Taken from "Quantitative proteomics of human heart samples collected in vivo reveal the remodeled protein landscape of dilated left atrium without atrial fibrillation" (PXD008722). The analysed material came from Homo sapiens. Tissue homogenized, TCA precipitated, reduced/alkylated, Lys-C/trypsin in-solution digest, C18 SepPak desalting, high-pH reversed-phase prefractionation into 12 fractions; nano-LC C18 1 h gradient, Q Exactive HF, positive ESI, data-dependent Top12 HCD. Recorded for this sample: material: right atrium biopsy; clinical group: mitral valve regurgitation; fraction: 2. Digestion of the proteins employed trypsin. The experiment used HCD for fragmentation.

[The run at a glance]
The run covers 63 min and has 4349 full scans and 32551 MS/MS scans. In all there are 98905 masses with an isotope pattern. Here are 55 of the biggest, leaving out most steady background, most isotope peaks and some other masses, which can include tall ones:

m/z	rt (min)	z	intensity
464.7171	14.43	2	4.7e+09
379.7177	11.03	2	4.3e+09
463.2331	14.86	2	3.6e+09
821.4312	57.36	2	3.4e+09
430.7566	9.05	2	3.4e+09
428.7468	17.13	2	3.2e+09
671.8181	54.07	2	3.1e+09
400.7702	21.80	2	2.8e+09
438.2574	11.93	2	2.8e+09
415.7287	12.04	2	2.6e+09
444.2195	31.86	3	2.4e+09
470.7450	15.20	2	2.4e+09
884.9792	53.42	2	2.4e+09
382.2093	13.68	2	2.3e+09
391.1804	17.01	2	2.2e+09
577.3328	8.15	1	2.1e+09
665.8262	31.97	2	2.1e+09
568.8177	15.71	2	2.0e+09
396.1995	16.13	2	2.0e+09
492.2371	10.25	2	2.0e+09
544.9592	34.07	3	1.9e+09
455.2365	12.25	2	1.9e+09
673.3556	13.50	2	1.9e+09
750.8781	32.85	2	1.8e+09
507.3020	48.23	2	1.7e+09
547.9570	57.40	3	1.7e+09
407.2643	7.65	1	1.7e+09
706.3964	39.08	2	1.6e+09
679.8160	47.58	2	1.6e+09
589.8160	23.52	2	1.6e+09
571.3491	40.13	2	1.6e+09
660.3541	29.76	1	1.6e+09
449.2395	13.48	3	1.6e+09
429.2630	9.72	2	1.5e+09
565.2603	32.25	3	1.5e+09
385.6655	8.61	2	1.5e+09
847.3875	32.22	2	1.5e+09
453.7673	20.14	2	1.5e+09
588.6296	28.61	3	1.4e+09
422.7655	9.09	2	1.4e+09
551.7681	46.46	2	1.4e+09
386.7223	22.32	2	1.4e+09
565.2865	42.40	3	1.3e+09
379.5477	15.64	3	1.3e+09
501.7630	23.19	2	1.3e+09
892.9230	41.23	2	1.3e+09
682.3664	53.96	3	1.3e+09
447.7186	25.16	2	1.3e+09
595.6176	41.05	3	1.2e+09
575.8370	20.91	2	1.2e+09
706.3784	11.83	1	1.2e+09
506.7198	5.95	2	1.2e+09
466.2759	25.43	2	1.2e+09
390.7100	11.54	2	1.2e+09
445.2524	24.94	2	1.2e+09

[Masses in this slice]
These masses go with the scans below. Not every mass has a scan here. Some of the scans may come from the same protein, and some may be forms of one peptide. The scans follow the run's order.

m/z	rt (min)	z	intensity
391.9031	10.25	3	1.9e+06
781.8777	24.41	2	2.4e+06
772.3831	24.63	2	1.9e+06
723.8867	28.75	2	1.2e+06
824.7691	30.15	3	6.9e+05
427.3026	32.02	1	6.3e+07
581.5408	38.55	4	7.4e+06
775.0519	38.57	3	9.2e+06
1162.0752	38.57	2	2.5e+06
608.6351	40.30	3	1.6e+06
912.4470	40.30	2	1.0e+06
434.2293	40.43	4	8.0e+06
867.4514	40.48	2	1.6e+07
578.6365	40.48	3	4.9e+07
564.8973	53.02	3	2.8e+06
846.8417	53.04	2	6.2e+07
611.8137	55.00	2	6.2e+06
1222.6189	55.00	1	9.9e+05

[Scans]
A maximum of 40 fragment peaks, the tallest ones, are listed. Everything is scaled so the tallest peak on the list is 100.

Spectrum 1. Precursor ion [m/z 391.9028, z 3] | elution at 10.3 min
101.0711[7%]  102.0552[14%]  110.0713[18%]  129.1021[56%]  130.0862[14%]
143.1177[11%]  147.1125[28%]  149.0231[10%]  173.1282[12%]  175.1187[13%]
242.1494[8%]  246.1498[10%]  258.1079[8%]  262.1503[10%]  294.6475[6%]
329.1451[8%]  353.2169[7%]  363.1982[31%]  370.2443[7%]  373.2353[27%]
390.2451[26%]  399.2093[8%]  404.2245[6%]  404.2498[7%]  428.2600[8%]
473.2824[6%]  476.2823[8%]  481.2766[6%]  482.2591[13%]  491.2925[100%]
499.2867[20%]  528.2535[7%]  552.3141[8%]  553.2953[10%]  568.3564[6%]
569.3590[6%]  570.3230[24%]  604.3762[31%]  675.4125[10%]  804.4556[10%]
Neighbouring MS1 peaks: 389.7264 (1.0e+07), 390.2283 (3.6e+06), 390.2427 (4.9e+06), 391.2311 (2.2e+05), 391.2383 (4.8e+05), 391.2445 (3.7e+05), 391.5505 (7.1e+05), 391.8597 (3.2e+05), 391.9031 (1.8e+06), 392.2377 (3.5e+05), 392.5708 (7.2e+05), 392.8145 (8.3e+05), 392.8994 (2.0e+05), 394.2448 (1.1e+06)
Peptide call: KLQEALTSRK
Assignment confidence: 0.99
Other possibilities: -
Marked peaks:
mz,ion
101.0711,imm(Q)
102.0552,imm(E)
129.1021,y1-H2O
130.0862,y1-NH3
147.1125,y1
242.1494,internal LQ
246.1498,y4 2+
258.1079,internal QE
329.1451,internal QEA
353.2169,b3-NH3
370.2443,b3
390.2451,y3
473.2824,y4-H2O
481.2766,b4-H2O
482.2591,b4-NH3
491.2925,y4
499.2867,b4
552.3141,b5-H2O
553.2953,b5-NH3
570.3230,b5
604.3762,y5
675.4125,y6
804.4556,y7

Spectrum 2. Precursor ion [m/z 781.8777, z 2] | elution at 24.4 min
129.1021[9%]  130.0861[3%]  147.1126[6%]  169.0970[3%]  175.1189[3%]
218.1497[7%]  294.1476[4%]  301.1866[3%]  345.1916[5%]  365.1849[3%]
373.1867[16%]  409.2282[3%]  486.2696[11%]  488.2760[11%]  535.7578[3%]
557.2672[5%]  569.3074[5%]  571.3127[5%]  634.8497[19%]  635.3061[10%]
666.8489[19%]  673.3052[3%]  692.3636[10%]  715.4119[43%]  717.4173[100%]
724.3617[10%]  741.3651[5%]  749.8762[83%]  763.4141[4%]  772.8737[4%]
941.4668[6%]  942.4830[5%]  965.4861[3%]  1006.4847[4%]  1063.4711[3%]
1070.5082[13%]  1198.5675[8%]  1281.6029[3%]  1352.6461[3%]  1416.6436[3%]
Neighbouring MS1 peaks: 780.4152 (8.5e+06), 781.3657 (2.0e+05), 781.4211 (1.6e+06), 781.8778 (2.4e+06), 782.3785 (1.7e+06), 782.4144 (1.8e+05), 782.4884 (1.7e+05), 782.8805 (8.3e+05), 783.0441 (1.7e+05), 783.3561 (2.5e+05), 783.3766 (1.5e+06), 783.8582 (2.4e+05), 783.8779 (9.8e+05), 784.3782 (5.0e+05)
Peptide call: DN(+0.98)GIRPSSLEQM(+15.99)AK
Assignment confidence: 0.99
Other possibilities: -
Marked peaks:
mz,ion
129.1021,y1-H2O
130.0861,y1-NH3
147.1126,y1
218.1497,y2
301.1866,y3-CH4SO
365.1849,y3
535.7578,b10 2+
557.2672,b5
634.8497,y12-CH4SO 2+
666.8489,y12 2+
673.3052,b12 2+
692.3636,y13-CH4SO 2+
724.3617,y13 2+
749.8762,precursor-CH4SO 2+
772.8737,precursor-H2O 2+
941.4668,b9
942.4830,y9-CH4SO
1006.4847,y9
1070.5082,b10
1198.5675,b11
1281.6029,b12-CH4SO
1352.6461,b13-CH4SO
1416.6436,b13

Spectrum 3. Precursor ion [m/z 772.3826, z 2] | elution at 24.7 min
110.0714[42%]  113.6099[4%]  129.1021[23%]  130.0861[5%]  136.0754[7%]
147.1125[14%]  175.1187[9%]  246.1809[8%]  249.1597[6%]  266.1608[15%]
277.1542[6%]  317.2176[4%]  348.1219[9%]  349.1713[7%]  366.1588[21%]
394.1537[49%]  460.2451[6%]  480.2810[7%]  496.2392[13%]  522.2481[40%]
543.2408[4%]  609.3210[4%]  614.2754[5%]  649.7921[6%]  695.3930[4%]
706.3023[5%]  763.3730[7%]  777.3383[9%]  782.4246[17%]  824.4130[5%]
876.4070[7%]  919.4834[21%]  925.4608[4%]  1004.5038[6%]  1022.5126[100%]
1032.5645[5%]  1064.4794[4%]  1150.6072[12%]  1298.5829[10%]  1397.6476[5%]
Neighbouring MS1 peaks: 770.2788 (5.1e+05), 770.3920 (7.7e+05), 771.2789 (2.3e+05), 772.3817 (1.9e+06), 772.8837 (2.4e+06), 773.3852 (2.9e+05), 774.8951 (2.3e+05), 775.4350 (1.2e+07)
Peptide call: C(+39.99)IHKPTSQEYAVK
Assignment confidence: 0.70
Other possibilities: -
Marked peaks:
mz,ion
110.0714,imm(H)
129.1021,y1-H2O
130.0861,y1-NH3
136.0754,imm(Y)
147.1125,y1
246.1809,y2
266.1608,internal HK
317.2176,y3
366.1588,a3
394.1537,b3
480.2810,y4
522.2481,b4
543.2408,internal PTSQE
609.3210,y5
614.2754,b10 2+
649.7921,b11 2+
706.3023,internal PTSQEY
763.3730,precursor-H2O 2+
824.4130,y7
925.4608,y8
1004.5038,y9-H2O
1022.5126,y9
1064.4794,b9
1150.6072,y10
1298.5829,b11
1397.6476,b12

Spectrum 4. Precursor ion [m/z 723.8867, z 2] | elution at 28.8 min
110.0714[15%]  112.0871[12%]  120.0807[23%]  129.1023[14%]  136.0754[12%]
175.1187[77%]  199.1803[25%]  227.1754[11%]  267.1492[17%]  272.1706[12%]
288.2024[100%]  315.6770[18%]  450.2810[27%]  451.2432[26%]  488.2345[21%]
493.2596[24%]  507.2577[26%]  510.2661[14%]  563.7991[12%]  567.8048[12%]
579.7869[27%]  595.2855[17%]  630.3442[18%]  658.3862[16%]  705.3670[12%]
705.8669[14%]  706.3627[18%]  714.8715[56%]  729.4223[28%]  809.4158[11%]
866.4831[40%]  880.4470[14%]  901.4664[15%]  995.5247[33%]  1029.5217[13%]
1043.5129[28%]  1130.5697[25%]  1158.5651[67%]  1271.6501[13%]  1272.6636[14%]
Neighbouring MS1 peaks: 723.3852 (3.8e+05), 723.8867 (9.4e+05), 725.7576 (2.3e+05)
Peptide call: FFREHALQELR at M+1
Assignment confidence: 0.99
Other possibilities: -
Marked peaks:
mz,ion
110.0714,imm(H)
112.0871,imm(R-NH3)
120.0807,imm(F)
175.1187,y1
267.1492,a2
288.2024,y2
451.2432,b3
567.8048,y9-NH3 2+
579.7869,b9 2+
658.3862,y5
714.8715,precursor-NH3 2+
729.4223,y6
866.4831,y7
901.4664,b7
995.5247,y8
1029.5217,b8
1130.5697,a9
1158.5651,b9
1271.6501,b10
1272.6636,b10 13C

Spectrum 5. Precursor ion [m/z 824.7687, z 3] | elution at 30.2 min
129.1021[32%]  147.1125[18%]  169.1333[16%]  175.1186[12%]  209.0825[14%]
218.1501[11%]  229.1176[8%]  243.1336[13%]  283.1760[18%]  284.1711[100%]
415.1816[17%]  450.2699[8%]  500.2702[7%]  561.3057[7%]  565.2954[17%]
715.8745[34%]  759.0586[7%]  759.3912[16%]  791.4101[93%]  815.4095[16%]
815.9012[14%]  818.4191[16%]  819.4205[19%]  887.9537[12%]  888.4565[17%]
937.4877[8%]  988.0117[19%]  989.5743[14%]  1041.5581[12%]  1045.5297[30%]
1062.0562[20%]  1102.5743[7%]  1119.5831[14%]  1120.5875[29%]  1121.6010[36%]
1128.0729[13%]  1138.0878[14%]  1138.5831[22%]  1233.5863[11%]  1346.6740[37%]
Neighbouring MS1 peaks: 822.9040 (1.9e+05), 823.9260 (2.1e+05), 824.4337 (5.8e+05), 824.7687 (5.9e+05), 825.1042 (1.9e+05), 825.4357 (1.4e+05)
Peptide call: VPGKDTVTKDNGIRPSSLEQMAK at M+1
Assignment confidence: 0.90
Other possibilities: -
Marked peaks:
mz,ion
129.1021,y1-H2O
147.1125,y1
169.1333,a2
218.1501,y2
283.1760,internal PGK
715.8745,y13 2+
759.0586,y21 3+
759.3912,y21 3+ 13C
791.4101,y22 3+
887.9537,y16 2+
888.4565,y16 2+ 13C
937.4877,y17 2+
988.0117,y18 2+
1041.5581,b10
1045.5297,y19 2+
1062.0562,b20 2+
1138.0878,y21 2+
1138.5831,b11-NH3

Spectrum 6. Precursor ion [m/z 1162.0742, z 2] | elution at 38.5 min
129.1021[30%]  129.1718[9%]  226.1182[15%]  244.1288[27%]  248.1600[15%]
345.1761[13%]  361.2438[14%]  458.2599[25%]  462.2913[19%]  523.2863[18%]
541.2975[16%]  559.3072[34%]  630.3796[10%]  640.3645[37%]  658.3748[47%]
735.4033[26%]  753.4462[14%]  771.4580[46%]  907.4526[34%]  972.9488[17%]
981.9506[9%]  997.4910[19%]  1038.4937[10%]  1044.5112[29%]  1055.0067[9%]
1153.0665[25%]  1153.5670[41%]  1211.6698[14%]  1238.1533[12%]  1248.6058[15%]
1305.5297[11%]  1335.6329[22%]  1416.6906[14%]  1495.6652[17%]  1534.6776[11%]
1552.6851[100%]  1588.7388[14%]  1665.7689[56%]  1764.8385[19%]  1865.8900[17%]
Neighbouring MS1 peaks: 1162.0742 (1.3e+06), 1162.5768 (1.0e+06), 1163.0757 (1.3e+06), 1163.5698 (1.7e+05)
Peptide call: LTDKTVIGC(+57.02)SGFHGDC(+57.02)LTLTK
Assignment confidence: 0.99
Other possibilities: -
Marked peaks:
mz,ion
129.1021,y1-H2O
244.1288,internal DK
248.1600,y2
345.1761,internal TDK
361.2438,y3
458.2599,b4
462.2913,y4
541.2975,b5-H2O
559.3072,b5
630.3796,a6
640.3645,b6-H2O
658.3748,b6
735.4033,y6
753.4462,b7-H2O
771.4580,b7
907.4526,y8
972.9488,b18-H2O 2+
981.9506,b18 2+
997.4910,y18 2+
1038.4937,b19 2+
1044.5112,y9
1055.0067,y19 2+
1153.0665,precursor-H2O 2+
1153.5670,precursor-NH3 2+
1248.6058,y11
1335.6329,y12
1416.6906,b13
1495.6652,y13
1534.6776,y14-H2O
1552.6851,y14
1588.7388,b15
1665.7689,y15
1764.8385,y16
1865.8900,y17

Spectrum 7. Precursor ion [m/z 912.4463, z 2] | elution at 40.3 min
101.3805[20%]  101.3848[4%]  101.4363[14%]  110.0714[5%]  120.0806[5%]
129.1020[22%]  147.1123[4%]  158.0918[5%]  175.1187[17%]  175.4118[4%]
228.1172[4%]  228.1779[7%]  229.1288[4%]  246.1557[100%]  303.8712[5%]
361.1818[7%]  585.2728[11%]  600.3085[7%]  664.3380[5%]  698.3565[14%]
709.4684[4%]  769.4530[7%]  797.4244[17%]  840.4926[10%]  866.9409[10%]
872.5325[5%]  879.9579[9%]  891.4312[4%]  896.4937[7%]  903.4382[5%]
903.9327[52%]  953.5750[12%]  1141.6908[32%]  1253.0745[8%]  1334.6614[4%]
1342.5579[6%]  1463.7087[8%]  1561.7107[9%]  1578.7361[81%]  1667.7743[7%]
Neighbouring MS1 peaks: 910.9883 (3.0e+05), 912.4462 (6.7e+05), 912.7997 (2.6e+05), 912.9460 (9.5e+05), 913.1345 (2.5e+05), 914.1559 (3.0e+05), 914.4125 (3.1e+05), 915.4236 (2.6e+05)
Peptide call: RVLINLYC(+57.02)C(+57.02)AAEDAR
Assignment confidence: 0.99
Other possibilities: -
Marked peaks:
mz,ion
158.0918,y1-NH3
175.1187,y1
228.1779,a2
229.1288,y2-NH3
246.1557,y2
361.1818,y3
709.4684,b6
872.5325,b7
903.4382,precursor-H2O 2+
903.9327,precursor-NH3 2+
1334.6614,b11
1342.5579,y11
1463.7087,b12
1561.7107,b13-NH3
1578.7361,b13
1667.7743,y14

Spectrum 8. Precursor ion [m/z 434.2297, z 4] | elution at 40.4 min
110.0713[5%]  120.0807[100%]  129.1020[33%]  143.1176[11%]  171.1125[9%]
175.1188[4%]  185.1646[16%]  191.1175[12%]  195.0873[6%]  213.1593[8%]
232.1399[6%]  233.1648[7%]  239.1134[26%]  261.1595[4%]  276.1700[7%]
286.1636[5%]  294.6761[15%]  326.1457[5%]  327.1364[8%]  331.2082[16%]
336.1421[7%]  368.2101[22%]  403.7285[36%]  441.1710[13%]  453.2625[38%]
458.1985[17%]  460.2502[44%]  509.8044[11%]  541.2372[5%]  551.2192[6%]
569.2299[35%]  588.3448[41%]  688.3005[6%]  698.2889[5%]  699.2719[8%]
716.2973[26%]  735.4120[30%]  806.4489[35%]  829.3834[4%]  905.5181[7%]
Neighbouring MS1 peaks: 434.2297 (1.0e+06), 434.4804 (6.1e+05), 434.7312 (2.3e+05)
Peptide call: THSDQFLVAFKEVGR
Assignment confidence: 0.99
Other possibilities: -
Marked peaks:
mz,ion
110.0713,imm(H)
120.0807,imm(F)
143.1176,internal VA-CO
171.1125,internal VA
175.1188,y1
185.1646,internal LV-CO
213.1593,internal LV
232.1399,y2
233.1648,internal FL-CO
239.1134,b2
261.1595,internal FL
276.1700,internal FK
286.1636,y5-NH3 2+
294.6761,y5 2+
326.1457,b3
331.2082,y3
368.2101,y6 2+
403.7285,y7 2+
441.1710,b4
453.2625,y8 2+
460.2502,y4
509.8044,y9 2+
541.2372,a5
551.2192,b5-H2O
569.2299,b5
588.3448,y5
688.3005,a6
698.2889,b6-H2O
699.2719,b6-NH3
716.2973,b6
735.4120,y6
806.4489,y7
829.3834,b7
905.5181,y8

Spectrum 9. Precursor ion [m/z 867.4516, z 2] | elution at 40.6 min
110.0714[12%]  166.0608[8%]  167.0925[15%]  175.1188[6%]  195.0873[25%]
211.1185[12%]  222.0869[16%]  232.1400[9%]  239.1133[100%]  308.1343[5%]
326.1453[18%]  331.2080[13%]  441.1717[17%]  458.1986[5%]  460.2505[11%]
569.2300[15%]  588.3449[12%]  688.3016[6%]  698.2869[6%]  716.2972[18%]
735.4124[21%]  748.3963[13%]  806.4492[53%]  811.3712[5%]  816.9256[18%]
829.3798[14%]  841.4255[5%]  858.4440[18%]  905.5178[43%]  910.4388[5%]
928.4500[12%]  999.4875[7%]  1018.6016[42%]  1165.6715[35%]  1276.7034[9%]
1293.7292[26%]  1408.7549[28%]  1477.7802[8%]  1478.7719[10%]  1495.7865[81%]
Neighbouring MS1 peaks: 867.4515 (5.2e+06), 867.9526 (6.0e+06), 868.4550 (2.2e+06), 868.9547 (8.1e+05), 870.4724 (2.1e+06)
Same neutral mass as scan 8, in a different charge state and at about the same time. Recurring here: scan 8's y1, y2, y3, y4, y5, y6, y7 and y8.
Peptide call: THSDQFLVAFKEVGR
Assignment confidence: 0.99
Other possibilities: -
Marked peaks:
mz,ion
110.0714,imm(H)
175.1188,y1
211.1185,a2
232.1400,y2
239.1133,b2
308.1343,b3-H2O
326.1453,b3
331.2080,y3
441.1717,b4
460.2505,y4
569.2300,b5
588.3449,y5
688.3016,a6
698.2869,b6-H2O
716.2972,b6
735.4124,y6
748.3963,y13 2+
806.4492,y7
811.3712,b7-H2O
816.9256,y14 2+
829.3798,b7
858.4440,precursor-H2O 2+
905.5178,y8
910.4388,b8-H2O
928.4500,b8
999.4875,b9
1018.6016,y9
1165.6715,y10
1276.7034,y11-NH3
1293.7292,y11
1408.7549,y12
1477.7802,y13-H2O
1478.7719,y13-NH3
1495.7865,y13

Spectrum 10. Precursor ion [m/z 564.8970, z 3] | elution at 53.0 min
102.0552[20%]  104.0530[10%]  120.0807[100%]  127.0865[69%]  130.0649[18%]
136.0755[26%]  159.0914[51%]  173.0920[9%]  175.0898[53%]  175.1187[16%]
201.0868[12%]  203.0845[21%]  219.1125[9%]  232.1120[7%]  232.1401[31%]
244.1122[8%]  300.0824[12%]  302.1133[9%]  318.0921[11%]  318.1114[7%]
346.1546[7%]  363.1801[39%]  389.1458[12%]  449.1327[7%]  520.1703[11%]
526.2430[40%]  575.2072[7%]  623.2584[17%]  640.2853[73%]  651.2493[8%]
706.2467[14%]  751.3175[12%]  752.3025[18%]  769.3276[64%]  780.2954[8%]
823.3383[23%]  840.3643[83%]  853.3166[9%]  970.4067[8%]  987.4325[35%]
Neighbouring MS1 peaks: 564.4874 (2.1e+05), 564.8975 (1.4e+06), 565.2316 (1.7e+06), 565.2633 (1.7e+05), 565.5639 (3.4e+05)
Peptide call: AMDSDWFAENYMGR
Assignment confidence: 0.99
Other possibilities: -
Marked peaks:
mz,ion
102.0552,imm(E)
104.0530,imm(M)
120.0807,imm(F)
136.0755,imm(Y)
159.0914,imm(W)
173.0920,internal AE-CO
175.0898,a2
175.1187,y1
201.0868,internal AE
203.0845,b2
219.1125,internal FA
232.1401,y2
300.0824,internal DSD-H2O
302.1133,internal DW
318.0921,internal DSD
318.1114,b3
346.1546,y3-NH3
363.1801,y3
389.1458,internal SDW
449.1327,internal MDSD
520.1703,b5
526.2430,y4
623.2584,y5-NH3
640.2853,y5
706.2467,b6
751.3175,y6-H2O
752.3025,y6-NH3
769.3276,y6
823.3383,y7-NH3
840.3643,y7
853.3166,b7
970.4067,y8-NH3
987.4325,y8

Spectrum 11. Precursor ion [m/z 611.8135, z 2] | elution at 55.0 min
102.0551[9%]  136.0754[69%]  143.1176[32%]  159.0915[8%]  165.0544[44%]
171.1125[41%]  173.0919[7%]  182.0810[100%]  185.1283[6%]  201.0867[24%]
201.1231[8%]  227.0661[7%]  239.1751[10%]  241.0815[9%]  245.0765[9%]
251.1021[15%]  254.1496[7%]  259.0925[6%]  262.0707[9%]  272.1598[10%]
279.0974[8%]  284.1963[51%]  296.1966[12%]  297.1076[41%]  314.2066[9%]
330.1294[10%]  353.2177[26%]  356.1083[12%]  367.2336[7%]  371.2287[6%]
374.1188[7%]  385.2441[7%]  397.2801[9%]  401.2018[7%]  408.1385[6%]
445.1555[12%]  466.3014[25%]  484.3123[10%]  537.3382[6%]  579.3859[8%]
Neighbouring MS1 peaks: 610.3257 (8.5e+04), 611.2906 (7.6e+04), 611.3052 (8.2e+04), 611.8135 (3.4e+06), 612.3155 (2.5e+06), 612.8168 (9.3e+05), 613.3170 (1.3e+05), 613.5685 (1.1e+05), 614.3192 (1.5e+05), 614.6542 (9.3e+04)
Peptide call: AVLLSLAEEDY
Assignment confidence: 0.99
Other possibilities: -
Marked peaks:
mz,ion
102.0551,imm(E)
136.0754,imm(Y)
143.1176,a2
171.1125,b2
173.0919,internal AE-CO
182.0810,y1
185.1283,internal LA
201.0867,internal AE
201.1231,internal LS
227.0661,internal ED-H2O
241.0815,internal EE-H2O
245.0765,internal ED
254.1496,internal SLA-H2O
259.0925,internal EE
272.1598,internal SLA
279.0974,y2-H2O
284.1963,b3
296.1966,internal LLS-H2O
297.1076,y2
314.2066,internal LLS
330.1294,internal AEE
356.1083,internal EED-H2O
374.1188,internal EED
385.2441,internal LSLA
397.2801,b4
401.2018,internal SLAE
408.1385,y3-H2O
445.1555,internal AEED
466.3014,b5-H2O
484.3123,b5
579.3859,b6-H2O

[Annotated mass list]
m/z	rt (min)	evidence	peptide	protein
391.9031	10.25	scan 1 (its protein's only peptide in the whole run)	KLQEALTSRK	GOLGB1 (rests on one peptide)
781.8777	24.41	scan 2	DN(+0.98)GIRPSSLEQM(+15.99)AK	HADHB
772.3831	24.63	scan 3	C(+39.99)IHKPTSQEYAVK (uncertain)	PHKG1, if the peptide is right
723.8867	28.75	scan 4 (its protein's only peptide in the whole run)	FFREHALQELR at M+1	HSPA12B (rests on one peptide)
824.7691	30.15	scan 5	VPGKDTVTKDNGIRPSSLEQMAK at M+1	HADHB
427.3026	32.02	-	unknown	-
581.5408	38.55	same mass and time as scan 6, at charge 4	LTDKTVIGC(+57.02)SGFHGDC(+57.02)LTLTK	PSMB1
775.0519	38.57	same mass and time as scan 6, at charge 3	LTDKTVIGC(+57.02)SGFHGDC(+57.02)LTLTK	PSMB1
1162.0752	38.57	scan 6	LTDKTVIGC(+57.02)SGFHGDC(+57.02)LTLTK	PSMB1
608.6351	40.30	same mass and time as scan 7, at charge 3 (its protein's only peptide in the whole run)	RVLINLYC(+57.02)C(+57.02)AAEDAR	HSPA12B (rests on one peptide)
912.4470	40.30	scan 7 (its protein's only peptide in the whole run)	RVLINLYC(+57.02)C(+57.02)AAEDAR	HSPA12B (rests on one peptide)
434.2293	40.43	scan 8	THSDQFLVAFKEVGR	ATP5F1C
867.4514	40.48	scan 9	THSDQFLVAFKEVGR	ATP5F1C
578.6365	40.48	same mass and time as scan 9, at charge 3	THSDQFLVAFKEVGR	ATP5F1C
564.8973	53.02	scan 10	AMDSDWFAENYMGR	HADHB
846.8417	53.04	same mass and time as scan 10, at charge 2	AMDSDWFAENYMGR	HADHB
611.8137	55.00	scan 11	AVLLSLAEEDY	PHKG1
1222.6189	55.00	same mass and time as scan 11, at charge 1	AVLLSLAEEDY	PHKG1

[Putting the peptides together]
- Scans 2, 5 and 10: 3 peptides of Trifunctional enzyme subunit beta, mitochondrial (HADHB, P55084). These scans cover residues 269-291 and 392-405 of its 474 residues.
- Scans 4 and 7: 2 peptides of Heat shock 70 kDa protein 12B (HSPA12B, Q96MM6). These scans cover residues 179-189 and 603-617 of its 686 residues.